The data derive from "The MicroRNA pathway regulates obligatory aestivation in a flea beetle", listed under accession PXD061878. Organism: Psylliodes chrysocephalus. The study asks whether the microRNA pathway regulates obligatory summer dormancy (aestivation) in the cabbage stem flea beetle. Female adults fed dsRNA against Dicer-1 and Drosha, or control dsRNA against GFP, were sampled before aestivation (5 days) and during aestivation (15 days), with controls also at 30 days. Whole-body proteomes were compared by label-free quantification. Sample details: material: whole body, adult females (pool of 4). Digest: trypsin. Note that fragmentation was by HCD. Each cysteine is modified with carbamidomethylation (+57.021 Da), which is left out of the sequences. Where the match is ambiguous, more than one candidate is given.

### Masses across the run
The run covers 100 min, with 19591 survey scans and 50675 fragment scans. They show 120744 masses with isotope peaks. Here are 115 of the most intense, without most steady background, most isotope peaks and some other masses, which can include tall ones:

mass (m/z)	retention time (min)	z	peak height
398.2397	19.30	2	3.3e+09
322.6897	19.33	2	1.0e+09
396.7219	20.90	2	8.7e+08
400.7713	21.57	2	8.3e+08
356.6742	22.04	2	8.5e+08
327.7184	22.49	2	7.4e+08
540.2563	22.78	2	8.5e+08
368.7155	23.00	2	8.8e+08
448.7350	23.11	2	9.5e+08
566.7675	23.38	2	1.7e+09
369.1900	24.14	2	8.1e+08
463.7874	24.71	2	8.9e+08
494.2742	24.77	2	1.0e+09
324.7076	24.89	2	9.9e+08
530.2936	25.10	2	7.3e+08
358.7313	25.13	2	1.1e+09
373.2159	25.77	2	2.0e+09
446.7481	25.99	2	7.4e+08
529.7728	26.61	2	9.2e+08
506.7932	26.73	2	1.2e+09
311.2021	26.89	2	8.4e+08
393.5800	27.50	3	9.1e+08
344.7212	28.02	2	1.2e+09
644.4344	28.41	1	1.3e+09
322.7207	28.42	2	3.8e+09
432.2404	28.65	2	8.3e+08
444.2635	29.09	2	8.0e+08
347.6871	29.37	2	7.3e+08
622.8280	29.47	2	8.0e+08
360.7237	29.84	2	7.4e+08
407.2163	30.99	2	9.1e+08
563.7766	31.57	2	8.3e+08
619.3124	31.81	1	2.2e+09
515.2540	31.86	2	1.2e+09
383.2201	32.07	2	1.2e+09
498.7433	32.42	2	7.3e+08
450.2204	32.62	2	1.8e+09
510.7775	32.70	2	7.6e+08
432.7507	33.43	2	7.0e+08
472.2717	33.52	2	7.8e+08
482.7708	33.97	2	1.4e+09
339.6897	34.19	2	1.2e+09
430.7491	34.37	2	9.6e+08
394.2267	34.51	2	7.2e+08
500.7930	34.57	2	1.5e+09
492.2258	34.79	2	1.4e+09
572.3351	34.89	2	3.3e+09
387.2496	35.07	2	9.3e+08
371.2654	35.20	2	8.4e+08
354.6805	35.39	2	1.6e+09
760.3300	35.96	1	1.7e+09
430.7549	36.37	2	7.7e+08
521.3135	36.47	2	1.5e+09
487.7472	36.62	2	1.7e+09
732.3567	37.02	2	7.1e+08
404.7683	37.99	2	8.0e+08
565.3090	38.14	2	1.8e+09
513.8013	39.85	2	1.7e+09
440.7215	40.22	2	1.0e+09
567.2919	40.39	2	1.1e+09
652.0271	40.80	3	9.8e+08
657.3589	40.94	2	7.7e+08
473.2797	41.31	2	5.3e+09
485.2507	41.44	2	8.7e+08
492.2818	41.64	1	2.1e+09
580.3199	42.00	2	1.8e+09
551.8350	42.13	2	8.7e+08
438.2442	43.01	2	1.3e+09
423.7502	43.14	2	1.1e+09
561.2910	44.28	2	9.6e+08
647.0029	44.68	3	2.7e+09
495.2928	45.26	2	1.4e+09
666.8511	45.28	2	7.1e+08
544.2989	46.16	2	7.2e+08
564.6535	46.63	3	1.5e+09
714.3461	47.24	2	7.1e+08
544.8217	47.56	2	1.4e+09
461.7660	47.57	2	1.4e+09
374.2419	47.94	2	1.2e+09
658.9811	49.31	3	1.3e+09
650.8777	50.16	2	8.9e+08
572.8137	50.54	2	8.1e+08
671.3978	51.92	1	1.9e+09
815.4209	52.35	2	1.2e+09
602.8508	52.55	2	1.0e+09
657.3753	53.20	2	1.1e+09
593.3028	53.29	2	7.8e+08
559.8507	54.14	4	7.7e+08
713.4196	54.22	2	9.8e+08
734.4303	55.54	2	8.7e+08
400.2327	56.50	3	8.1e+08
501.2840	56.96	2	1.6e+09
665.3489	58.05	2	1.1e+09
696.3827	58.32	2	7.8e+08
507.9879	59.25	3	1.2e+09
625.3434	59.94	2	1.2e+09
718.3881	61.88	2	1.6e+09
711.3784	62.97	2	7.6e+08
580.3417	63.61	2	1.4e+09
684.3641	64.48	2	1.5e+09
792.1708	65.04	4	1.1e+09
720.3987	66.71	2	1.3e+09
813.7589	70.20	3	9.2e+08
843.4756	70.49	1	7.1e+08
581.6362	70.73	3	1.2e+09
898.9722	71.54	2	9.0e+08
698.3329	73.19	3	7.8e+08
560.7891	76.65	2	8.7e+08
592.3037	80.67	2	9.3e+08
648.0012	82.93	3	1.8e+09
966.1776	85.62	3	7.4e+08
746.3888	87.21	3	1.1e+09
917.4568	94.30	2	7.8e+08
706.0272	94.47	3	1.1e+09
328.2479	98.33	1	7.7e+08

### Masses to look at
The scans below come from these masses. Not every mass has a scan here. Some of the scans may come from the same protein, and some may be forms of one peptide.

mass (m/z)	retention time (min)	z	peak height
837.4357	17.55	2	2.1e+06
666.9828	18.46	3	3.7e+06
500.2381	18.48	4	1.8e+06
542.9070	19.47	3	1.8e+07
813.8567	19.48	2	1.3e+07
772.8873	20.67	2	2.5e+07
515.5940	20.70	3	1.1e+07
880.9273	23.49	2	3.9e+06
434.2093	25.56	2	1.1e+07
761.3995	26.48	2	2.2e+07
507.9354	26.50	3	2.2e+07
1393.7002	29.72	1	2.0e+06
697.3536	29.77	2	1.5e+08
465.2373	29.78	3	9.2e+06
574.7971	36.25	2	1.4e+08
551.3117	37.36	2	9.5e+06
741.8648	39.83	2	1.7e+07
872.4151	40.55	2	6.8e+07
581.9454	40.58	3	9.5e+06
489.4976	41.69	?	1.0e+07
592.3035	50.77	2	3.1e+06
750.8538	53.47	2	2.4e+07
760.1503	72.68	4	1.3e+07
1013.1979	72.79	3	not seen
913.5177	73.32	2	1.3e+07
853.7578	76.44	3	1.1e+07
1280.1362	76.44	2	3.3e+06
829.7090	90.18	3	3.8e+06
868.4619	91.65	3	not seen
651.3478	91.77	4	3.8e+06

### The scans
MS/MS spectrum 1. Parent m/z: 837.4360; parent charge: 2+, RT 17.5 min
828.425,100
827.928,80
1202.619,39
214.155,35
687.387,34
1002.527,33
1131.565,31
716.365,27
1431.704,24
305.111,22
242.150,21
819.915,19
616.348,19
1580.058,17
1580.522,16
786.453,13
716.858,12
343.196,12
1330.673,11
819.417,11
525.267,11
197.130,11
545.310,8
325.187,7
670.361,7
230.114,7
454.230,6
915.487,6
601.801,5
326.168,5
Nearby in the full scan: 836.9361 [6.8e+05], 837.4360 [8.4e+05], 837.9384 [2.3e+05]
Rank 1: QLTQAESEVAAQNRK with an M+1 precursor (prob. 0.99)
From: Tropomyosin (PSYICH_LOCUS13360, A0A9P0GL25)
Marked peaks: 214.155 = a2, 230.114 = int. TQ, 242.150 = b2, 325.187 = b3-H2O, 326.168 = b3-NH3, 343.196 = b3, 454.230 = b4-NH3, 525.267 = b5-NH3, 545.310 = y4, 601.801 = y11 2+, 616.348 = y5, 670.361 = y6-NH3, 687.387 = y6, 716.365 = y13 2+, 786.453 = y7, 827.928 = precursor-H2O 2+, 828.425 = precursor-NH3 2+, 915.487 = y8, 1002.527 = y9, 1131.565 = y10, 1202.619 = y11, 1330.673 = y12, 1431.704 = y13

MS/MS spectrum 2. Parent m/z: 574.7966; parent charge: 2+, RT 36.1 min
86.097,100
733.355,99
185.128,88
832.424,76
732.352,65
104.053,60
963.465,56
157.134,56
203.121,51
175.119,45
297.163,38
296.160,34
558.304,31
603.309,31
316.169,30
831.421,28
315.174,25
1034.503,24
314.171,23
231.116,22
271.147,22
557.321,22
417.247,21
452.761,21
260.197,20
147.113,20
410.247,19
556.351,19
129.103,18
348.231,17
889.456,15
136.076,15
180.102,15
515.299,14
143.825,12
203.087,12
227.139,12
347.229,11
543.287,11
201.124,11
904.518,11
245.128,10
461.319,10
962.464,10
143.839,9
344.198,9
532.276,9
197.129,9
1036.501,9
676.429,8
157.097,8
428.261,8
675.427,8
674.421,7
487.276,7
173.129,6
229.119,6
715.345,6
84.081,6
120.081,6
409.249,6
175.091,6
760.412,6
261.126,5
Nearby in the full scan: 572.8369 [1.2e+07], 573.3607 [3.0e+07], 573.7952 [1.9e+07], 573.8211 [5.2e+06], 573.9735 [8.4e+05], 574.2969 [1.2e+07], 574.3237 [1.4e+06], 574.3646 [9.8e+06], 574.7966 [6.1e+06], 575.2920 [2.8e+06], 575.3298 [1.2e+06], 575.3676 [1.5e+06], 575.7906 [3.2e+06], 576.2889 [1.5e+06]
Rank 1: KMEIEEELK (prob. 0.90)
From: a variant or close relative of Tropomyosin (PSYICH_LOCUS13360, A0A9P0GL25)
Marked peaks: 84.081 = imm(K-NH3), 86.097 = imm(L/I), 104.053 = imm(M), 129.103 = y1-H2O, 147.113 = y1, 260.197 = y2, 760.412 = y6, 889.456 = y7
Likely interfering peptide: LAMVEADLER [z=2] - 175.119 = y1, 185.128 = b2, 316.169 = b3, 417.247 = y3, 532.276 = y4, 603.309 = y5, 732.352 = y6, 831.421 = y7, 962.464 = y8

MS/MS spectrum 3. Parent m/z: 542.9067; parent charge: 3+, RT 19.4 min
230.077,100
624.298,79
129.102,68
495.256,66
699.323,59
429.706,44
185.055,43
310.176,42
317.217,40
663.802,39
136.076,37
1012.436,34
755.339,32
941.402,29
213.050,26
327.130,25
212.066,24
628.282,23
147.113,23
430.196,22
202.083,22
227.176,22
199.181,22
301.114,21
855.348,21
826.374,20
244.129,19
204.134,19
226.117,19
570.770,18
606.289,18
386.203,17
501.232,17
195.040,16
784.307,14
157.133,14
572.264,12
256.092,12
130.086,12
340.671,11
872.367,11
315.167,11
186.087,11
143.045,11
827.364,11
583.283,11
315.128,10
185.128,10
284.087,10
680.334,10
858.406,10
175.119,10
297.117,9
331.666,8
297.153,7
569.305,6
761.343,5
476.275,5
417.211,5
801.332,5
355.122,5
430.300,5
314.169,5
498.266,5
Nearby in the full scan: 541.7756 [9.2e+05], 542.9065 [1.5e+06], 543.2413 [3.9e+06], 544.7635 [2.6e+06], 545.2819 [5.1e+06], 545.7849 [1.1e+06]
Rank 1: DNAADKADAMEGQYK (prob. 0.99)
From: Tropomyosin (PSYICH_LOCUS13360, A0A9P0GL25)
Marked peaks: 129.102 = y1-H2O, 130.086 = y1-NH3, 136.076 = imm(Y), 147.113 = y1, 186.087 = int. NA, 202.083 = a2, 212.066 = b2-H2O, 213.050 = b2-NH3, 230.077 = b2, 244.129 = int. DK, 284.087 = b3-NH3, 297.117 = int. EGQ-H2O, 301.114 = b3, 310.176 = y2, 315.128 = int. EGQ, 315.167 = int. ADK, 355.122 = b4-NH3, 386.203 = int. AADK, 495.256 = y4, 570.770 = y10 2+, 606.289 = y5-H2O, 624.298 = y5, 628.282 = y11 2+, 663.802 = y12 2+, 699.323 = y13 2+, 755.339 = y6, 784.307 = b8-NH3, 801.332 = b8, 826.374 = y7, 855.348 = b9-NH3, 872.367 = b9, 941.402 = y8, 1012.436 = y9

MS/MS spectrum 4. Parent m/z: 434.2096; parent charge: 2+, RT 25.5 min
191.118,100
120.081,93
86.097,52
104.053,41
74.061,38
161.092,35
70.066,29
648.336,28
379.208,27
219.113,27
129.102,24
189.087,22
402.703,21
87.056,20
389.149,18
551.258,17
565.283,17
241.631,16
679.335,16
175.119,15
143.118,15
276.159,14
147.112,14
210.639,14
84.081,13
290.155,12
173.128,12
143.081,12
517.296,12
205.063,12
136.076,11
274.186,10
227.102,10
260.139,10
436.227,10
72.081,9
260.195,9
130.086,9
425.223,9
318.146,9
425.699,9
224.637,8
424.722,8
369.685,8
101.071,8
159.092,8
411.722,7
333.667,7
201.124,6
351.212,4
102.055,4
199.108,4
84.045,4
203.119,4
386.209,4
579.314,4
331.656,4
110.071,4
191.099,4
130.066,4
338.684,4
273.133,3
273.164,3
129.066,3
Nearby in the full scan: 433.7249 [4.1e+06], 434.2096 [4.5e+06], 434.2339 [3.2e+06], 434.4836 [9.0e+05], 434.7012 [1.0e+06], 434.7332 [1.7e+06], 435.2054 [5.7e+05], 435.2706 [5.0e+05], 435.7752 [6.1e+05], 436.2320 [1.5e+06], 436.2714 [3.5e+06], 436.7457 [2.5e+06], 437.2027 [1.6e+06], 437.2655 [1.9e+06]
Rank 1: TSNWGFR (prob. 0.85)
From: PDZ domain-containing protein (PSYICH_LOCUS8393, A0A9P0D251)
Marked peaks: 74.061 = a1, 87.056 = imm(N), 120.081 = imm(F), 159.092 = imm(W), 161.092 = a2, 175.119 = y1, 189.087 = b2, 331.656 = y5-NH3 2+, 379.208 = y3, 425.699 = precursor-NH3 2+, 565.283 = y4, 679.335 = y5

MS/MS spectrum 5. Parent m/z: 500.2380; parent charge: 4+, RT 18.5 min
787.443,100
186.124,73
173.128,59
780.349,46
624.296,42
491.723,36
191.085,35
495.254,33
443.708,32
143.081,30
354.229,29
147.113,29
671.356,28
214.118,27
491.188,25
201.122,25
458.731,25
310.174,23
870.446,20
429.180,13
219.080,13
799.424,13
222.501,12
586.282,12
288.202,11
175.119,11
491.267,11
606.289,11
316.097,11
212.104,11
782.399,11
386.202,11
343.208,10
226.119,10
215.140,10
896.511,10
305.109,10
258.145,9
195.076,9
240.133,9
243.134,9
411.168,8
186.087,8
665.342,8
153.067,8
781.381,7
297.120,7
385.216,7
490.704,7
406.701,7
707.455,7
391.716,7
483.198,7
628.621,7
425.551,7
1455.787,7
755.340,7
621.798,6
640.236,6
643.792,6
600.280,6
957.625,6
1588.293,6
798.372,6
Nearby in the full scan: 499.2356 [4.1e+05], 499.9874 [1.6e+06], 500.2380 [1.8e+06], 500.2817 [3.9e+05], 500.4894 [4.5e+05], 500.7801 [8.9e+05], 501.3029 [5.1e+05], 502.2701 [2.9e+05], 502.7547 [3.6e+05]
Rank 1: LEKDNAADKADAMEGQYK with an M+1 precursor (prob. 0.99)
From: Tropomyosin (PSYICH_LOCUS13360, A0A9P0GL25)
Marked peaks: 147.113 = y1, 215.140 = a2, 243.134 = b2, 310.174 = y2, 386.202 = int. AADK, 495.254 = y4, 586.282 = b11 2+, 606.289 = y5-H2O, 621.798 = b12 2+, 624.296 = y5, 628.621 = y17 3+, 755.340 = y6, 780.349 = b15 2+

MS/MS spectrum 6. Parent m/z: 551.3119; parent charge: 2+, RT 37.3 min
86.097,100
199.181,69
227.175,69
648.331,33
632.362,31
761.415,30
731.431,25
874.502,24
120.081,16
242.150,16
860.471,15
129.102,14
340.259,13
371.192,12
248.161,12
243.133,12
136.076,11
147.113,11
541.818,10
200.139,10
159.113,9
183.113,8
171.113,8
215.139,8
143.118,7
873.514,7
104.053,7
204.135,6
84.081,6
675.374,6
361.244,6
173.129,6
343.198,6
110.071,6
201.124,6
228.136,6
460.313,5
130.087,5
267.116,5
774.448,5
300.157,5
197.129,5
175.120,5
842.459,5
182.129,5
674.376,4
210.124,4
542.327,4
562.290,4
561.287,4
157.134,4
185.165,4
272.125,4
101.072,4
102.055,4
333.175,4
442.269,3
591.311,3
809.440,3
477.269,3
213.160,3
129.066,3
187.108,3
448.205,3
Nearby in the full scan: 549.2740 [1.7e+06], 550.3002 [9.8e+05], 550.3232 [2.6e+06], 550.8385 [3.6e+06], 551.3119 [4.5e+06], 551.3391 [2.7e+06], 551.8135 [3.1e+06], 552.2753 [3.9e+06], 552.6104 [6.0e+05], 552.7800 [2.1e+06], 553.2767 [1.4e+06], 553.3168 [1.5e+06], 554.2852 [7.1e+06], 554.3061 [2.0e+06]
Rank 1: AGLEVGDVITK (prob. 0.99)
From: PDZ domain-containing protein (PSYICH_LOCUS8393, A0A9P0D251)
Marked peaks: 84.081 = imm(K-NH3), 86.097 = imm(L/I), 101.072 = a2, 102.055 = imm(E), 129.066 = b2, 129.102 = y1-H2O, 130.087 = y1-NH3, 147.113 = y1, 242.150 = b3, 248.161 = y2, 272.125 = int. VGD, 300.157 = int. GLE, 343.198 = a4, 361.244 = y3, 371.192 = b4, 460.313 = y4, 632.362 = y6, 731.431 = y7, 842.459 = y8-H2O, 860.471 = y8

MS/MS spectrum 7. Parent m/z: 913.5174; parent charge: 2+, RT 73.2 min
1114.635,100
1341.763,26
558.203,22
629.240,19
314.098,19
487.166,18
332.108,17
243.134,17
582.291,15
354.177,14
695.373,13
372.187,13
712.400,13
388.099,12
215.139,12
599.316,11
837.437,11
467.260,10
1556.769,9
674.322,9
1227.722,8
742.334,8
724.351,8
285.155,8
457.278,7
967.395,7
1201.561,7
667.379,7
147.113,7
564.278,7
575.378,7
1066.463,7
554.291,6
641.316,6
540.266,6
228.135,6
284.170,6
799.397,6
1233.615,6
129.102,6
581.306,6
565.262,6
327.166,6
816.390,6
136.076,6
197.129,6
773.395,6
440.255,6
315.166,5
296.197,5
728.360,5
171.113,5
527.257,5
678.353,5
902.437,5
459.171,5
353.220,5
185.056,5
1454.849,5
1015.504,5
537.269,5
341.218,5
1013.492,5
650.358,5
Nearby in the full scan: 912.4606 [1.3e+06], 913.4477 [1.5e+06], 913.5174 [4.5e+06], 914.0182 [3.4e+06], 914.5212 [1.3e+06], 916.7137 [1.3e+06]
Rank 1: IGNSINIPVDEVTTILK (prob. 0.99)
From: Rhodanese domain-containing protein (PSYICH_LOCUS11817, A0A9P0D5P3)
Marked peaks: 129.102 = y1-H2O, 147.113 = y1, 171.113 = b2, 197.129 = int. PV, 215.139 = int. TI, 228.135 = int. IN, 285.155 = b3, 315.166 = int. NSI, 341.218 = int. INI, 354.177 = b4-H2O, 372.187 = b4, 467.260 = b5-H2O, 540.266 = int. PVDEV, 575.378 = y5, 581.306 = b6-H2O, 582.291 = b6-NH3, 599.316 = b6, 641.316 = int. PVDEVT, 695.373 = b7-NH3, 712.400 = b7, 1114.635 = y10, 1227.722 = y11, 1341.763 = y12, 1454.849 = y13

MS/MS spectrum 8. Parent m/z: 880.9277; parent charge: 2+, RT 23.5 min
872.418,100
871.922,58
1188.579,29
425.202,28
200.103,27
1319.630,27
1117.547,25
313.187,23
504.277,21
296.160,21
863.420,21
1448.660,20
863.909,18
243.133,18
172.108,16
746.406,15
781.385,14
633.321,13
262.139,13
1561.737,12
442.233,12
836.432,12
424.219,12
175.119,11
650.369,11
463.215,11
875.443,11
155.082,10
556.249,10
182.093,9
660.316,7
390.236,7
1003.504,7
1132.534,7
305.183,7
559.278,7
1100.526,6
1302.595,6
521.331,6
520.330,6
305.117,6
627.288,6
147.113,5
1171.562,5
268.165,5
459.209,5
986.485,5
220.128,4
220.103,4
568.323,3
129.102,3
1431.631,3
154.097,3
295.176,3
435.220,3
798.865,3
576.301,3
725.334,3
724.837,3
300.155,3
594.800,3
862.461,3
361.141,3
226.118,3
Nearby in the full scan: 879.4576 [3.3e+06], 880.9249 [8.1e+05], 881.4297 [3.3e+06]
Rank 1: QALEMANQELENKDK (prob. 0.99)
From: Tropomyosin (PSYICH_LOCUS13360, A0A9P0GL25)
Marked peaks: 129.102 = y1-H2O, 147.113 = y1, 172.108 = a2, 182.093 = b2-H2O, 200.103 = b2, 243.133 = int. LE, 262.139 = y2, 295.176 = b3-H2O, 296.160 = b3-NH3, 313.187 = b3, 390.236 = y3, 424.219 = b4-H2O, 425.202 = b4-NH3, 442.233 = b4, 504.277 = y4, 556.249 = b5-NH3, 559.278 = y9 2+, 594.800 = y10 2+, 627.288 = b6-NH3, 633.321 = y5, 660.316 = y11 2+, 724.837 = y12 2+, 725.334 = y12 2+ iso1, 746.406 = y6, 781.385 = y13 2+, 798.865 = b14-H2O 2+, 871.922 = precursor-H2O 2+, 872.418 = precursor-NH3 2+, 875.443 = y7, 986.485 = y8-NH3, 1003.504 = y8, 1100.526 = y9-NH3, 1117.547 = y9, 1171.562 = y10-NH3, 1188.579 = y10, 1302.595 = y11-NH3, 1319.630 = y11, 1431.631 = y12-NH3, 1448.660 = y12, 1561.737 = y13

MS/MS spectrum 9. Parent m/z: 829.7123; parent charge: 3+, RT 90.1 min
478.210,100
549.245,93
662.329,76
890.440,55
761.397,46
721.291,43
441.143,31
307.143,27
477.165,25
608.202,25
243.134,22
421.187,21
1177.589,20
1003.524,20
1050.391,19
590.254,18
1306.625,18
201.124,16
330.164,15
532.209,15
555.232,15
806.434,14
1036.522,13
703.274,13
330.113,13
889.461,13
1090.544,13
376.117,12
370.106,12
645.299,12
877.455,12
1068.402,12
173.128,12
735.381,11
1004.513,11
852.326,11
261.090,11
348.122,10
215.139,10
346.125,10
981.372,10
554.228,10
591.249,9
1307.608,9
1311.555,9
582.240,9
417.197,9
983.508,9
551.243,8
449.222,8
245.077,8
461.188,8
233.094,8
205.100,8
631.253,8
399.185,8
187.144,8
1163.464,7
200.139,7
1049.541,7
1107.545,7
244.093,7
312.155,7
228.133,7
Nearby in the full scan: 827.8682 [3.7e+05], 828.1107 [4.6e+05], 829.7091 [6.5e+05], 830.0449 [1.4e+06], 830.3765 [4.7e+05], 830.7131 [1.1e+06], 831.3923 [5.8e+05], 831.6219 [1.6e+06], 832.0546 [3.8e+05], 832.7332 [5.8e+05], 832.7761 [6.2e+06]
Rank 1: MTDEMIMESIESSLEVIAGNCK (prob. 0.99)
From: PDZ domain-containing protein (PSYICH_LOCUS8393, A0A9P0D251)
Marked peaks: 173.128 = int. SI-CO, 201.124 = int. SI, 205.100 = a2, 215.139 = int. IE-CO, 233.094 = b2, 243.134 = int. IE, 245.077 = int. DE, 261.090 = int. EM, 307.143 = y2, 312.155 = int. ESI-H2O, 330.113 = b3-H2O, 330.164 = int. ESI, 346.125 = int. TDE, 348.122 = b3, 376.117 = int. DEM, 417.197 = int. SIES, 421.187 = y3, 477.165 = b4, 478.210 = y4, 549.245 = y5, 608.202 = b5, 645.299 = y6-NH3, 662.329 = y6, 703.274 = b6-H2O, 721.291 = b6, 761.397 = y7, 852.326 = b7, 890.440 = y8, 981.372 = b8, 1003.524 = y9, 1050.391 = b9-H2O, 1068.402 = b9, 1177.589 = y11, 1306.625 = y12

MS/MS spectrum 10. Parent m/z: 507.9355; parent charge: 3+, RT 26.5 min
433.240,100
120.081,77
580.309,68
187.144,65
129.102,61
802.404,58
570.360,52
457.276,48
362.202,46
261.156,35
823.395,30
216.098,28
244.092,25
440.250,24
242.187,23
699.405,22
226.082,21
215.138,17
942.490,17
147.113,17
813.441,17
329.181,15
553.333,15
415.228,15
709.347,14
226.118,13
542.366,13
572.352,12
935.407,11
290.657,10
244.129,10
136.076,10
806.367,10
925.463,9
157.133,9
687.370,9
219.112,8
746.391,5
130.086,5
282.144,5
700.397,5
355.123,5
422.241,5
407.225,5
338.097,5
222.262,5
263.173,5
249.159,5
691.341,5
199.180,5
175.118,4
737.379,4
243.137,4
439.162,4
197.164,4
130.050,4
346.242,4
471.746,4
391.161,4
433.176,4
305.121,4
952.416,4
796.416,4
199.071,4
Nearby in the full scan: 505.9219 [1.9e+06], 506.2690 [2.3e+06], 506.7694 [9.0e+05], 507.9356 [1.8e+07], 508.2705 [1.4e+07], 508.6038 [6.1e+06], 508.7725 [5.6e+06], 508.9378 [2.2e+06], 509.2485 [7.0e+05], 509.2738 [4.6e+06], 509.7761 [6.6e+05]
Rank 1: KLSQIENEFATNK (prob. 0.99)
From: Tropomyosin (PSYICH_LOCUS13360, A0A9P0GL25)
Marked peaks: 120.081 = imm(F), 129.102 = y1-H2O, 130.086 = y1-NH3, 147.113 = y1, 216.098 = int. SQ, 219.112 = int. FA, 226.082 = int. EN-H2O, 242.187 = b2, 244.092 = int. EN, 244.129 = y2-NH3, 261.156 = y2, 282.144 = y5-NH3 2+, 290.657 = y5 2+, 329.181 = int. LSQ, 362.202 = y3, 391.161 = int. NEF, 407.225 = b7 2+, 415.228 = y4-H2O, 433.240 = y4, 440.250 = b4-NH3, 457.276 = b4, 471.746 = b8 2+, 542.366 = a5, 553.333 = b5-NH3, 570.360 = b5, 580.309 = y5, 691.341 = y6-H2O, 699.405 = b6, 709.347 = y6, 796.416 = b7-NH3, 806.367 = y7-NH3, 813.441 = b7, 823.395 = y7, 925.463 = b8-NH3, 935.407 = y8-NH3, 942.490 = b8

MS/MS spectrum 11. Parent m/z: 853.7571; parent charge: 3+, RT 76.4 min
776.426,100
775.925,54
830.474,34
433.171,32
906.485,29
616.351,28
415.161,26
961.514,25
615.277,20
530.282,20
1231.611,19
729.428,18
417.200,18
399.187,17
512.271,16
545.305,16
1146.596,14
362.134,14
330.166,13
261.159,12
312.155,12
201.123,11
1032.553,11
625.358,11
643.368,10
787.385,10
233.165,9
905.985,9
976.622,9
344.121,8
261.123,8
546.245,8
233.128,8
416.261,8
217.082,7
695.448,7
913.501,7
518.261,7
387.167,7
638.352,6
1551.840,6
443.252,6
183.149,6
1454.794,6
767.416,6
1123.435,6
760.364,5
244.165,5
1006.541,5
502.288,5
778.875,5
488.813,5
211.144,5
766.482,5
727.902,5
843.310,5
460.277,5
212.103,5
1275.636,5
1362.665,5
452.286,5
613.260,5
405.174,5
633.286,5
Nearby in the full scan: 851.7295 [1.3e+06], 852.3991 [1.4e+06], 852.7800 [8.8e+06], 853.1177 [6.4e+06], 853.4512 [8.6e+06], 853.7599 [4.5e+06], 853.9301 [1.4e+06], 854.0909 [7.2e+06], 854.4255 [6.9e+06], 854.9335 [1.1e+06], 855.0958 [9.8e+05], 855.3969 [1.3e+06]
Rank 1: SISEIIIDDPNSENAMTLAEQLR (prob. 0.98)
From: PDZ domain-containing protein (PSYICH_LOCUS8393, A0A9P0D251)
Marked peaks: 201.123 = b2, 312.155 = int. ISE-H2O, 330.166 = int. ISE, 399.187 = b4-H2O, 416.261 = y3, 417.200 = b4, 443.252 = int. ISEI, 502.288 = a5, 512.271 = b5-H2O, 530.282 = b5, 545.305 = y4, 613.260 = int. PNSENA, 625.358 = b6-H2O, 643.368 = b6, 729.428 = y6, 778.875 = y14-NH3 2+, 787.385 = y14 2+, 830.474 = y7, 961.514 = y8, 1032.553 = y9, 1146.596 = y10, 1275.636 = y11, 1362.665 = y12

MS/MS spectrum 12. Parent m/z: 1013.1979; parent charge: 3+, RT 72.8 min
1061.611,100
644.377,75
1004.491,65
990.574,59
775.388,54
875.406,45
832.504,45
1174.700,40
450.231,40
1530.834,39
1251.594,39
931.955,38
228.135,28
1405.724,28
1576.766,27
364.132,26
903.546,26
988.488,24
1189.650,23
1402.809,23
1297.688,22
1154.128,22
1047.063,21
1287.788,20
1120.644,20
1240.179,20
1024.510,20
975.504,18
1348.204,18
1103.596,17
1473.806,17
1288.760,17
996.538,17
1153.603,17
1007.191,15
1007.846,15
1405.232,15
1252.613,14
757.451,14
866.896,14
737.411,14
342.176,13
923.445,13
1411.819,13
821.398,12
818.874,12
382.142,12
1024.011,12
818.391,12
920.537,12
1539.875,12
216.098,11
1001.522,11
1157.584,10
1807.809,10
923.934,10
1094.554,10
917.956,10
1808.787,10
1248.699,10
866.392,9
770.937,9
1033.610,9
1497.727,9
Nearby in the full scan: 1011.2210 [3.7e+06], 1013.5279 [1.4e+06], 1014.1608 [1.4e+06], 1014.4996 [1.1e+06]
Rank 1: INNTDTATLTHSEVHDLIASAGLQFVLR with an M+1 precursor (prob. 0.99)
From: PDZ domain-containing protein (PSYICH_LOCUS8393, A0A9P0D251)
Marked peaks: 216.098 = int. NT, 228.135 = b2, 342.176 = b3, 832.504 = y7, 866.392 = b16-H2O 2+, 866.896 = b16-NH3 2+, 875.406 = b16 2+, 903.546 = y8, 923.445 = b17-NH3 2+, 931.955 = b17 2+, 988.488 = b18 2+, 990.574 = y9, 996.538 = y18 2+, 1007.191 = precursor-NH3 3+, 1024.011 = b19 2+, 1024.510 = b19 2+ iso1, 1047.063 = y19 2+, 1061.611 = y10, 1103.596 = y20 2+, 1154.128 = y21 2+, 1174.700 = y11, 1189.650 = y22 2+, 1240.179 = y23 2+, 1251.594 = b12-H2O, 1287.788 = y12, 1297.688 = y24 2+, 1348.204 = y25 2+, 1402.809 = y13, 1405.232 = y26 2+, 1405.724 = y26 2+ iso1, 1497.727 = b14, 1539.875 = y14

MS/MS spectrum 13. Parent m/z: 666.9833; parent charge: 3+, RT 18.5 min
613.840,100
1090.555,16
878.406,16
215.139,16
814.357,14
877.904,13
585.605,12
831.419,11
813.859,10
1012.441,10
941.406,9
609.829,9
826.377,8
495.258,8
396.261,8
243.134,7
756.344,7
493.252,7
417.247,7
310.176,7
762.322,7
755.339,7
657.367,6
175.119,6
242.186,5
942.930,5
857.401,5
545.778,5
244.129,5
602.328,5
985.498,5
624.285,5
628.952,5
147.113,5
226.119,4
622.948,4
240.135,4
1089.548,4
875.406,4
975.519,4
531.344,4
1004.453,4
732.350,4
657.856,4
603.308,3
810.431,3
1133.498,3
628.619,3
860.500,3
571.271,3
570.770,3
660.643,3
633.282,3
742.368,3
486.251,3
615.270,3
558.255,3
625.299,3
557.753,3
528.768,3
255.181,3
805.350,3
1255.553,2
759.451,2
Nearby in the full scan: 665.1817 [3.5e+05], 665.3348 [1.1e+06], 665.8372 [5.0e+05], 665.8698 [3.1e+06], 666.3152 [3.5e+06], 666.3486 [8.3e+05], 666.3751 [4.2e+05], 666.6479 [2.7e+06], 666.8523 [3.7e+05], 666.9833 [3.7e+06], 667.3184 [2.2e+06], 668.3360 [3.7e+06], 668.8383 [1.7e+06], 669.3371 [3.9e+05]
Rank 1: LEKDNAADKADAMEGQYK with an M+2 precursor (prob. 0.99)
From: Tropomyosin (PSYICH_LOCUS13360, A0A9P0GL25)
Marked peaks: 147.113 = y1, 215.139 = a2, 243.134 = b2, 310.176 = y2, 486.251 = b4, 493.252 = b9 2+, 495.258 = y4, 528.768 = b10 2+, 570.770 = y10 2+, 571.271 = y10 2+ iso1, 585.605 = y16 3+, 628.619 = y17 3+, 628.952 = y17 3+ iso1, 660.643 = precursor-NH3 3+, 742.368 = b7, 755.339 = y6, 756.344 = y14 2+, 805.350 = y15-NH3 2+, 813.859 = y15 2+, 814.357 = y15 2+ iso1, 826.377 = y7, 857.401 = b8, 877.904 = y16 2+, 878.406 = y16 2+ iso1, 941.406 = y8, 985.498 = b9, 1012.441 = y9, 1255.553 = y11

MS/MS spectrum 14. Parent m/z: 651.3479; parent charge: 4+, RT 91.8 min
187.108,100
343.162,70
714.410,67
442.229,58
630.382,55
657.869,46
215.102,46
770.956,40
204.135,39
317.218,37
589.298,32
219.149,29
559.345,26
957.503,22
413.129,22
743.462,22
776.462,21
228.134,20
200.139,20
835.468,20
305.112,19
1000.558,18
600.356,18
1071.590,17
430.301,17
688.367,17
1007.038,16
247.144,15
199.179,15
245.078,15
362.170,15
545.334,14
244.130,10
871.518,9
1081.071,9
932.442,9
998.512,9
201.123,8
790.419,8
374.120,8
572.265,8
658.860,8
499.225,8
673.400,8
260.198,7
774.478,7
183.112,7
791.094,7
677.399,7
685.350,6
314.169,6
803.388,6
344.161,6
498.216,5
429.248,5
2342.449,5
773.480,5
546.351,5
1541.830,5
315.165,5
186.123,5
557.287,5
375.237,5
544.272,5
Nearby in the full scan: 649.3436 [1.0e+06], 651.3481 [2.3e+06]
Rank 1: DVQVFVDEEIIDKAEQLAEILGK with an M+1 precursor (prob. 0.99)
From: PDZ domain-containing protein (PSYICH_LOCUS8393, A0A9P0D251)
Marked peaks: 186.123 = y2-H2O, 187.108 = a2, 200.139 = int. KA, 204.135 = y2, 215.102 = b2, 219.149 = int. VF-CO, 228.134 = int. VQ, 244.130 = int. DK, 245.078 = int. DE, 247.144 = int. VF, 314.169 = int. LAE, 315.165 = a3, 317.218 = y3, 343.162 = b3, 362.170 = int. FVD, 374.120 = int. DEE, 430.301 = y4, 442.229 = b4, 559.345 = y5, 572.265 = b5-NH3, 589.298 = b5, 600.356 = y11 2+, 630.382 = y6, 657.869 = y12 2+, 688.367 = b6, 714.410 = y13 2+, 743.462 = y7, 770.956 = y14 2+, 803.388 = b7, 835.468 = y15 2+, 871.518 = y8, 932.442 = b8, 957.503 = y17 2+, 998.512 = y18-NH3 2+, 1000.558 = y9, 1007.038 = y18 2+, 1071.590 = y10

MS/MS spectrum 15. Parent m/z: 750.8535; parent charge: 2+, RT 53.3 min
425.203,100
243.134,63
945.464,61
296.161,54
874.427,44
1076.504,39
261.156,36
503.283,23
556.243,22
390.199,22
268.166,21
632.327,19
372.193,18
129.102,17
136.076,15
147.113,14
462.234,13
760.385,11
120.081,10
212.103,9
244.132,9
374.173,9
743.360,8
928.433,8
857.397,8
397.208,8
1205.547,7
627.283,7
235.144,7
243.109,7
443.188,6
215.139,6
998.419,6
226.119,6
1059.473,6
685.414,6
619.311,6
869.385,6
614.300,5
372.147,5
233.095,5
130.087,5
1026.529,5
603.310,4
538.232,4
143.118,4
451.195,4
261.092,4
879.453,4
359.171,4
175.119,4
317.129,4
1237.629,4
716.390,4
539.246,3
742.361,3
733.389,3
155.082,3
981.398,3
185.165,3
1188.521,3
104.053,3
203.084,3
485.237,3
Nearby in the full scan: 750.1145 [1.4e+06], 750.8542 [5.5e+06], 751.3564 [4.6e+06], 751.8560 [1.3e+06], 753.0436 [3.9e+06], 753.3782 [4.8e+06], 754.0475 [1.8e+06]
Rank 1: (pyro)-QALEMANQELENK (prob. 0.99)
From: Tropomyosin (PSYICH_LOCUS13360, A0A9P0GL25)
Marked peaks: 104.053 = imm(M), 129.102 = y1-H2O, 130.087 = y1-NH3, 147.113 = y1, 155.082 = a2, 203.084 = int. MA, 215.139 = int. LE-CO, 233.095 = int. EM-CO, 243.109 = int. NQ, 243.134 = int. LE, 244.132 = y2-NH3, 261.092 = int. EM, 261.156 = y2, 268.166 = a3, 296.161 = b3, 317.129 = int. MAN, 374.173 = int. LEM, 390.199 = y3, 397.208 = a4, 425.203 = b4, 443.188 = int. ANQE, 485.237 = int. NQEL, 503.283 = y4, 538.232 = b5-H2O, 556.243 = b5, 627.283 = b6, 632.327 = y5, 743.360 = y6-NH3, 760.385 = y6, 857.397 = y7-NH3, 869.385 = b8, 874.427 = y7, 928.433 = y8-NH3, 945.464 = y8, 981.398 = b9-NH3, 998.419 = b9, 1059.473 = y9-NH3, 1076.504 = y9, 1188.521 = y10-NH3, 1205.547 = y10

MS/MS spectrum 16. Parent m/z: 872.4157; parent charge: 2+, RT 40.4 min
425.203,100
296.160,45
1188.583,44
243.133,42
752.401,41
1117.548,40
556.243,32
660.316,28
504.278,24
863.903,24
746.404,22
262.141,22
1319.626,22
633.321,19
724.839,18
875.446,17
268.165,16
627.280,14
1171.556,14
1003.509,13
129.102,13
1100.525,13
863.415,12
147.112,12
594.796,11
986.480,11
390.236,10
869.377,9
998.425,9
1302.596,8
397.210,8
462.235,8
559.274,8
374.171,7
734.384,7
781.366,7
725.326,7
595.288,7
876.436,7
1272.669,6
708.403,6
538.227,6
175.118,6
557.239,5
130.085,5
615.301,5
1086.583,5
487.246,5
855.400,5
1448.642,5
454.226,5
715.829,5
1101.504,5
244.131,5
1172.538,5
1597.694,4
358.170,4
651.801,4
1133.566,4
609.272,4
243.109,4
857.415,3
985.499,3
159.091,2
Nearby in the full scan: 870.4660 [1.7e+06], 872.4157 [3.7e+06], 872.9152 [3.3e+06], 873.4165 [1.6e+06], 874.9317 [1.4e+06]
Against scan 8, this peptide measures about 17.02 Da lighter. The peaks in common include scan 8's y8, y9, y9 2+, y10, y10 2+, y11, y11 2+ and y12 2+. Moved by the same mass: that scan's b3 to 296.160, b4 to 425.203.
Rank 1: (pyro)-QALEMANQELENKDK (prob. 0.99)
From: Tropomyosin (PSYICH_LOCUS13360, A0A9P0GL25)
Marked peaks: 129.102 = y1-H2O, 130.085 = y1-NH3, 147.112 = y1, 243.109 = int. NQ, 243.133 = int. LE, 244.131 = y2-H2O, 262.141 = y2, 268.165 = a3, 296.160 = b3, 358.170 = int. NKD, 390.236 = y3, 397.210 = a4, 425.203 = b4, 487.246 = y4-NH3, 504.278 = y4, 538.227 = b5-H2O, 556.243 = b5, 559.274 = y9 2+, 594.796 = y10 2+, 609.272 = b6-H2O, 627.280 = b6, 633.321 = y5, 651.801 = y11-NH3 2+, 660.316 = y11 2+, 715.829 = y12-H2O 2+, 724.839 = y12 2+, 746.404 = y6, 863.415 = precursor-H2O 2+, 863.903 = precursor-NH3 2+, 869.377 = b8, 875.446 = y7, 985.499 = y8-H2O, 986.480 = y8-NH3, 998.425 = b9, 1003.509 = y8, 1100.525 = y9-NH3, 1117.548 = y9, 1171.556 = y10-NH3, 1188.583 = y10, 1302.596 = y11-NH3, 1319.626 = y11

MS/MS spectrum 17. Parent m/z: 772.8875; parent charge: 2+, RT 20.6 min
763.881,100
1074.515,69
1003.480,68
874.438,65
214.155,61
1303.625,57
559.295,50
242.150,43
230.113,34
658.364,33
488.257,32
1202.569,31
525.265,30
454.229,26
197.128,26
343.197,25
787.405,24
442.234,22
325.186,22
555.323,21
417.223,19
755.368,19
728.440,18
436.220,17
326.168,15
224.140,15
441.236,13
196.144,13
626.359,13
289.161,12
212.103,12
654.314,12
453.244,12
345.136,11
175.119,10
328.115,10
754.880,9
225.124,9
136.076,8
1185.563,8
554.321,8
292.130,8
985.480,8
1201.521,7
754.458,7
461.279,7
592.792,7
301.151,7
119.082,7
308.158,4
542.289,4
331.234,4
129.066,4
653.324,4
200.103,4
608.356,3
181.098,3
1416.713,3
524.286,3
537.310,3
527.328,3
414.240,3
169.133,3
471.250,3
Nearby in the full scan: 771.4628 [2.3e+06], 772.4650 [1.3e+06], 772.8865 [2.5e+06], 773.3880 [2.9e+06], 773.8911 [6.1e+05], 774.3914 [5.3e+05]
Rank 1: QLTQAESEVAAQNR (prob. 0.99)
From: Tropomyosin (PSYICH_LOCUS13360, A0A9P0GL25)
Marked peaks: 175.119 = y1, 200.103 = int. QA, 212.103 = int. TQ-H2O, 214.155 = a2, 224.140 = b2-H2O, 225.124 = b2-NH3, 230.113 = int. TQ, 242.150 = b2, 289.161 = y2, 301.151 = int. TQA, 325.186 = b3-H2O, 326.168 = b3-NH3, 343.197 = b3, 417.223 = y3, 453.244 = b4-H2O, 454.229 = b4-NH3, 488.257 = y4, 524.286 = b5-H2O, 525.265 = b5-NH3, 542.289 = b5, 559.295 = y5, 592.792 = y11-H2O 2+, 653.324 = b6-H2O, 654.314 = b6-NH3, 658.364 = y6, 763.881 = precursor-H2O 2+, 787.405 = y7, 874.438 = y8, 1003.480 = y9, 1074.515 = y10, 1202.569 = y11, 1303.625 = y12, 1416.713 = y13

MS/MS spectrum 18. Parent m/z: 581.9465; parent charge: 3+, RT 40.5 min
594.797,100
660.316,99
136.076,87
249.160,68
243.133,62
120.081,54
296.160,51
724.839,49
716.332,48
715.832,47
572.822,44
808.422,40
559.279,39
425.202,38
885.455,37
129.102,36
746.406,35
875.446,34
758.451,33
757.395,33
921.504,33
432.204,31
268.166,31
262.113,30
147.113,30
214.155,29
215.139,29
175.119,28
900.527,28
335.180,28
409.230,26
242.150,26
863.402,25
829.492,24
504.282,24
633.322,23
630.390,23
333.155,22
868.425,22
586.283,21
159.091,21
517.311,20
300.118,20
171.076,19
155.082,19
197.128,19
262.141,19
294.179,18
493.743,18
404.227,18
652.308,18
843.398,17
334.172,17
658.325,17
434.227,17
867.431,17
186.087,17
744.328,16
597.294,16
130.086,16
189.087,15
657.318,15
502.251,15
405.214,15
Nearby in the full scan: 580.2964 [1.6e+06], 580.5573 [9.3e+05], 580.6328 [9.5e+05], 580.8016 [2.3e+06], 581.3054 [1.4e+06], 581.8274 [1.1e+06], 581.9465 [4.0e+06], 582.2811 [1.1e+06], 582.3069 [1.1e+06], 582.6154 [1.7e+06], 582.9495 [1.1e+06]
The same neutral mass as scan 16, in a different charge state and at about the same time. The peaks in common include that scan's y4, y5, y6, y7, y9 2+, y10 2+, y11 2+ and y12 2+.
Rank 1: (pyro)-QALEMANQELENKDK (prob. 0.99)
From: Tropomyosin (PSYICH_LOCUS13360, A0A9P0GL25)
Marked peaks: 129.102 = y1-H2O, 130.086 = y1-NH3, 147.113 = y1, 155.082 = a2, 262.141 = y2, 268.166 = a3, 296.160 = b3, 425.202 = b4, 493.743 = y8-NH3 2+, 502.251 = y8 2+, 504.282 = y4, 559.279 = y9 2+, 586.283 = y10-NH3 2+, 594.797 = y10 2+, 633.322 = y5, 660.316 = y11 2+, 715.832 = y12-H2O 2+, 716.332 = y12-NH3 2+, 724.839 = y12 2+, 746.406 = y6, 875.446 = y7

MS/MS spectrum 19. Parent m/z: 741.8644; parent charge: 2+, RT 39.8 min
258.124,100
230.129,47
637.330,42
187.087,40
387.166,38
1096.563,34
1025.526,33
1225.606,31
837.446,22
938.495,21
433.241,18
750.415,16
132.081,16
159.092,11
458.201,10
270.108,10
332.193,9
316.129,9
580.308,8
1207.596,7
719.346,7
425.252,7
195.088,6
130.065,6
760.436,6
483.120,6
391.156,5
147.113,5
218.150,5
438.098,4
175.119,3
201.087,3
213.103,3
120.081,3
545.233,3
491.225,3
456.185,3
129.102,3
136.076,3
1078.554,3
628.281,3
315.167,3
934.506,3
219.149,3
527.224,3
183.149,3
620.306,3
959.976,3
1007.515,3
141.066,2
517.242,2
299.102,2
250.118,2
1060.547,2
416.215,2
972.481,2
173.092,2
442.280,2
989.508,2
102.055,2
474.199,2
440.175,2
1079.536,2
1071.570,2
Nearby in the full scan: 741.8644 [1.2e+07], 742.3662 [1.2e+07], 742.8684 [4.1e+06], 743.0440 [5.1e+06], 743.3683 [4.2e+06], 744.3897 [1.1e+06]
Rank 1: AWEASTSIGFTNAK (prob. 0.99)
From: Rhodanese domain-containing protein (PSYICH_LOCUS11817, A0A9P0D5P3)
Marked peaks: 102.055 = imm(E), 120.081 = imm(F), 129.102 = y1-H2O, 147.113 = y1, 159.092 = imm(W), 173.092 = int. EA-CO, 201.087 = int. EA, 218.150 = y2, 230.129 = a2, 258.124 = b2, 315.167 = y3-NH3, 316.129 = int. WE, 332.193 = y3, 387.166 = b3, 416.215 = y4-NH3, 433.241 = y4, 458.201 = b4, 474.199 = int. WEAS, 517.242 = a5, 527.224 = b5-H2O, 545.233 = b5, 580.308 = y5, 620.306 = y6-NH3, 637.330 = y6, 750.415 = y7, 837.446 = y8, 938.495 = y9, 1007.515 = y10-H2O, 1025.526 = y10, 1078.554 = y11-H2O, 1079.536 = y11-NH3, 1096.563 = y11, 1207.596 = y12-H2O, 1225.606 = y12

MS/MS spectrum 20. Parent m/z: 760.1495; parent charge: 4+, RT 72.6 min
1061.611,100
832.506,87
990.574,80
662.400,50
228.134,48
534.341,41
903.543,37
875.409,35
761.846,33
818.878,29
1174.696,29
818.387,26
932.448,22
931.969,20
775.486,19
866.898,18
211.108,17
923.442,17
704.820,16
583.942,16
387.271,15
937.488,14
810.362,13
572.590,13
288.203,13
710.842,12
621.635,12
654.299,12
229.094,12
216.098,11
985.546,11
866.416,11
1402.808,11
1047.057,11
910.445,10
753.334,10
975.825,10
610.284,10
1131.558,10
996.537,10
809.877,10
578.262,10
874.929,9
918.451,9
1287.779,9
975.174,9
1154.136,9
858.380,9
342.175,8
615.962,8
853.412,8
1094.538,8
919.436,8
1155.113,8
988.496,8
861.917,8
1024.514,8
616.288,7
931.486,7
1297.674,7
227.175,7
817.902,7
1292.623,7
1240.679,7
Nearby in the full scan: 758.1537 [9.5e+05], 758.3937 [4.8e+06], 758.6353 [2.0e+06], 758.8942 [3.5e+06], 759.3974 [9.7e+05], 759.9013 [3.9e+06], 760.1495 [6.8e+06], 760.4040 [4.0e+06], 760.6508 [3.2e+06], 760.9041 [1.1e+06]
Rank 1: INNTDTATLTHSEVHDLIASAGLQFVLR with an M+1 precursor (prob. 0.99)
From: PDZ domain-containing protein (PSYICH_LOCUS8393, A0A9P0D251)
Marked peaks: 211.108 = b2-NH3, 216.098 = int. NT, 227.175 = int. LI, 228.134 = b2, 229.094 = int. NN, 288.203 = y2, 342.175 = b3, 387.271 = y3, 534.341 = y4, 583.942 = b16 3+, 621.635 = b17 3+, 662.400 = y5, 775.486 = y6, 817.902 = b15 2+, 832.506 = y7, 866.898 = b16-NH3 2+, 875.409 = b16 2+, 903.543 = y8, 923.442 = b17-NH3 2+, 975.174 = y27 3+, 988.496 = b18 2+, 990.574 = y9, 996.537 = y18 2+, 1047.057 = y19 2+, 1061.611 = y10, 1094.538 = b21-NH3 2+, 1131.558 = b22 2+, 1154.136 = y21 2+, 1174.696 = y11, 1287.779 = y12, 1297.674 = y24 2+, 1402.808 = y13

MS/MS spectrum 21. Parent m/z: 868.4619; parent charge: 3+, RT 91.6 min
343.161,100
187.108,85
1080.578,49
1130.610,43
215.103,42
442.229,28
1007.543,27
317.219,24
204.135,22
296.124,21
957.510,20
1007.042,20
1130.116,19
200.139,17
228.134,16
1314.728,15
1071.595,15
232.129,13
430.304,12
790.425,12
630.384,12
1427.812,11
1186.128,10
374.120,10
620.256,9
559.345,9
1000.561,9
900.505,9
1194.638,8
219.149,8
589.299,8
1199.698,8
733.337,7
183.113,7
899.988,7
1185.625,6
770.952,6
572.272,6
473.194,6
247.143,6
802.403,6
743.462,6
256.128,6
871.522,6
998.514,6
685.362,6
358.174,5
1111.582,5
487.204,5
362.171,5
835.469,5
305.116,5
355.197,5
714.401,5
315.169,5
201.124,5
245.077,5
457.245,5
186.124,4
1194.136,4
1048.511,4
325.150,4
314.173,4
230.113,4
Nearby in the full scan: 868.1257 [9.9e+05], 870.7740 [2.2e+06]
Rank 1: DVQVFVDEEIIDKAEQLAEILGK with an M+2 precursor (prob. 0.99)
From: PDZ domain-containing protein (PSYICH_LOCUS8393, A0A9P0D251)
Marked peaks: 186.124 = y2-H2O, 187.108 = a2, 200.139 = int. KA, 204.135 = y2, 215.103 = b2, 219.149 = int. VF-CO, 228.134 = int. VQ, 245.077 = int. DE, 247.143 = int. VF, 314.173 = int. LAE, 315.169 = a3, 317.219 = y3, 325.150 = b3-H2O, 343.161 = b3, 362.171 = int. FVD, 374.120 = int. DEE, 430.304 = y4, 442.229 = b4, 487.204 = int. DEEI, 559.345 = y5, 572.272 = b5-NH3, 589.299 = b5, 630.384 = y6, 714.401 = y13 2+, 743.462 = y7, 770.952 = y14 2+, 835.469 = y15 2+, 871.522 = y8, 899.988 = y16 2+, 957.510 = y17 2+, 1000.561 = y9, 1007.042 = y18 2+, 1007.543 = y18 2+ iso1, 1071.595 = y10, 1080.578 = y19 2+, 1130.116 = y20 2+, 1130.610 = y20 2+ iso1, 1185.625 = y21-NH3 2+, 1186.128 = y21-NH3 2+ iso1, 1194.136 = y21 2+, 1194.638 = y21 2+ iso1, 1199.698 = y11, 1314.728 = y12, 1427.812 = y13

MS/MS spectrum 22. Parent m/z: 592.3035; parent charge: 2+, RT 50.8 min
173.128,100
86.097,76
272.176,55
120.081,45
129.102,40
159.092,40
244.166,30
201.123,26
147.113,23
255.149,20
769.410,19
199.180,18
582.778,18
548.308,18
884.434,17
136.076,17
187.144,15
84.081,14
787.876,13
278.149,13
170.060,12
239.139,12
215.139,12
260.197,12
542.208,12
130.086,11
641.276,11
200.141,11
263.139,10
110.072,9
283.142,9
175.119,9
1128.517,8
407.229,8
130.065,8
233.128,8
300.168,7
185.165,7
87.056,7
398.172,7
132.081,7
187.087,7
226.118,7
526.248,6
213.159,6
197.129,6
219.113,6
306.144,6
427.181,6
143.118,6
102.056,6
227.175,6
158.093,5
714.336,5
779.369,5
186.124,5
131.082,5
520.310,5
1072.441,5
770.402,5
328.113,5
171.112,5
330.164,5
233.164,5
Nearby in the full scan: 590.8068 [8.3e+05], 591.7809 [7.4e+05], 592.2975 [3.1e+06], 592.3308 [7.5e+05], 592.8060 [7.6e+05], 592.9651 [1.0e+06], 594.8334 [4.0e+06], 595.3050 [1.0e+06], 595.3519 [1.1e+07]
Rank 1: WIDPDDVVPK (prob. 0.90)
From: PDZ domain-containing protein (PSYICH_LOCUS8393, A0A9P0D251)
Marked peaks: 84.081 = imm(K-NH3), 86.097 = imm(L/I), 129.102 = y1-H2O, 130.086 = y1-NH3, 147.113 = y1, 159.092 = imm(W), 244.166 = y2, 272.176 = a2, 300.168 = b2, 328.113 = int. DPD, 427.181 = int. PDDV, 526.248 = int. PDDVV, 769.410 = y7, 884.434 = y8

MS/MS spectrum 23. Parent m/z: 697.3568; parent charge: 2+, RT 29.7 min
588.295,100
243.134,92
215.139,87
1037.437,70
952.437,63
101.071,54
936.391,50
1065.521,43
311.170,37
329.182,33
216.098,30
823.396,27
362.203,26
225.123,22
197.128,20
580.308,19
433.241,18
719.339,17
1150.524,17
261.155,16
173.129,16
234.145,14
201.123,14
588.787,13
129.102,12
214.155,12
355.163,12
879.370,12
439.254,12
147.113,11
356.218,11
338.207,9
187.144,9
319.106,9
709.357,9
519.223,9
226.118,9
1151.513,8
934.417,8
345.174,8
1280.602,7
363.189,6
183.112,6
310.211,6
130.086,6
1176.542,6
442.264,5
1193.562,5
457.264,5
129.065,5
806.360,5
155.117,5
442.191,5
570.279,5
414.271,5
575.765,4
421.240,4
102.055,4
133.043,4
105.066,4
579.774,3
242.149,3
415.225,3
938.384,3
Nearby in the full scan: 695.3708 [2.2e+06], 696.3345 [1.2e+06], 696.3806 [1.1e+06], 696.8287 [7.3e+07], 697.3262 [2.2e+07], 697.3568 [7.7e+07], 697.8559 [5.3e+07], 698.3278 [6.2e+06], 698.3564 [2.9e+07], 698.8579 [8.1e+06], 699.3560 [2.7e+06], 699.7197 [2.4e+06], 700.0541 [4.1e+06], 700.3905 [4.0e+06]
Compared with scan 10, the neutral mass is about 128.09 Da lighter. The peaks in common include that scan's y1, y2, y3, y4, y5, y6 and y7. Moved by the same mass: that scan's b4 to 329.182 (b3 here), b5 to 442.264 (b4 here).
Rank 1: LSQIENEFATNK (prob. 0.90)
From: Tropomyosin (PSYICH_LOCUS13360, A0A9P0GL25)
Marked peaks: 101.071 = imm(Q), 102.055 = imm(E), 129.102 = y1-H2O, 130.086 = y1-NH3, 147.113 = y1, 173.129 = a2, 183.112 = b2-H2O, 201.123 = b2, 214.155 = int. QI-CO, 216.098 = int. SQ, 242.149 = int. QI, 261.155 = y2, 311.170 = b3-H2O, 329.182 = b3, 345.174 = y3-NH3, 362.203 = y3, 414.271 = a4, 415.225 = y4-H2O, 433.241 = y4, 442.264 = b4, 580.308 = y5, 709.357 = y6, 806.360 = y7-NH3, 823.396 = y7, 934.417 = y8-H2O, 952.437 = y8, 1065.521 = y9, 1176.542 = y10-NH3, 1280.602 = y11
Likely interfering peptide: ELITGCMPQESK [z=2] - 234.145 = y2, 243.134 = b2, 356.218 = b3, 363.189 = y3, 457.264 = b4, 588.295 = y5, 719.339 = y6, 879.370 = y7, 936.391 = y8, 1037.437 = y9, 1150.524 = y10

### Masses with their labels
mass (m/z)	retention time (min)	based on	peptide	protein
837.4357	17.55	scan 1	QLTQAESEVAAQNRK with an M+1 precursor	Tropomyosin (A0A9P0GL25)
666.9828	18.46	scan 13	LEKDNAADKADAMEGQYK with an M+2 precursor	Tropomyosin (A0A9P0GL25)
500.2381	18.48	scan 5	LEKDNAADKADAMEGQYK with an M+1 precursor	Tropomyosin (A0A9P0GL25)
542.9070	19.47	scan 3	DNAADKADAMEGQYK	Tropomyosin (A0A9P0GL25)
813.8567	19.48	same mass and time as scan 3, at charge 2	DNAADKADAMEGQYK	Tropomyosin (A0A9P0GL25)
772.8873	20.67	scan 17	QLTQAESEVAAQNR	Tropomyosin (A0A9P0GL25)
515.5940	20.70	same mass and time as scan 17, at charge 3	QLTQAESEVAAQNR	Tropomyosin (A0A9P0GL25)
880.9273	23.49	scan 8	QALEMANQELENKDK	Tropomyosin (A0A9P0GL25)
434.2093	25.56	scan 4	TSNWGFR	PDZ domain-containing protein (A0A9P0D251)
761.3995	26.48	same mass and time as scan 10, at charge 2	KLSQIENEFATNK	Tropomyosin (A0A9P0GL25)
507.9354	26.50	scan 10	KLSQIENEFATNK	Tropomyosin (A0A9P0GL25)
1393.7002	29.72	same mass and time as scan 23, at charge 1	LSQIENEFATNK	Tropomyosin (A0A9P0GL25)
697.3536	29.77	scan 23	LSQIENEFATNK	Tropomyosin (A0A9P0GL25)
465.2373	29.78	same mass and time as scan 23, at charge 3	LSQIENEFATNK	Tropomyosin (A0A9P0GL25)
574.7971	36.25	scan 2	KMEIEEELK	a variant or close relative of Tropomyosin (A0A9P0GL25)
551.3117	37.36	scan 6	AGLEVGDVITK	PDZ domain-containing protein (A0A9P0D251)
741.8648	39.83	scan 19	AWEASTSIGFTNAK	Rhodanese domain-containing protein (A0A9P0D5P3)
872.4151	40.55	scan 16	(pyro)-QALEMANQELENKDK	Tropomyosin (A0A9P0GL25)
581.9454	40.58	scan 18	(pyro)-QALEMANQELENKDK	Tropomyosin (A0A9P0GL25)
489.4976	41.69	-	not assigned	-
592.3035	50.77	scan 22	WIDPDDVVPK	PDZ domain-containing protein (A0A9P0D251)
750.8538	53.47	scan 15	(pyro)-QALEMANQELENK	Tropomyosin (A0A9P0GL25)
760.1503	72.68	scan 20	INNTDTATLTHSEVHDLIASAGLQFVLR with an M+1 precursor	PDZ domain-containing protein (A0A9P0D251)
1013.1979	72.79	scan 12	INNTDTATLTHSEVHDLIASAGLQFVLR with an M+1 precursor	PDZ domain-containing protein (A0A9P0D251)
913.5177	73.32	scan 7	IGNSINIPVDEVTTILK	Rhodanese domain-containing protein (A0A9P0D5P3)
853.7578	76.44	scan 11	SISEIIIDDPNSENAMTLAEQLR	PDZ domain-containing protein (A0A9P0D251)
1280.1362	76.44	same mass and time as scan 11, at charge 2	SISEIIIDDPNSENAMTLAEQLR	PDZ domain-containing protein (A0A9P0D251)
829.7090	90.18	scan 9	MTDEMIMESIESSLEVIAGNCK	PDZ domain-containing protein (A0A9P0D251)
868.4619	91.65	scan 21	DVQVFVDEEIIDKAEQLAEILGK with an M+2 precursor	PDZ domain-containing protein (A0A9P0D251)
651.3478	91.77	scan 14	DVQVFVDEEIIDKAEQLAEILGK with an M+1 precursor	PDZ domain-containing protein (A0A9P0D251)

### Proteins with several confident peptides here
- Scans 1, 2, 3, 5, 8, 10, 13, 15, 16, 17, 18 and 23: 9 peptides of Tropomyosin (PSYICH_LOCUS13360, A0A9P0GL25) or of its close relatives.
- Scans 4, 6, 9, 11, 12, 14, 20, 21 and 22: 7 peptides of PDZ domain-containing protein (PSYICH_LOCUS8393, A0A9P0D251). These scans cover residues 13-19, 44-82, 105-127, 307-329, 481-490 and 495-516 of its 573 residues.
- Scans 7 and 19: 2 peptides of Rhodanese domain-containing protein (PSYICH_LOCUS11817, A0A9P0D5P3). These scans cover residues 36-52 and 86-99 of its 112 residues.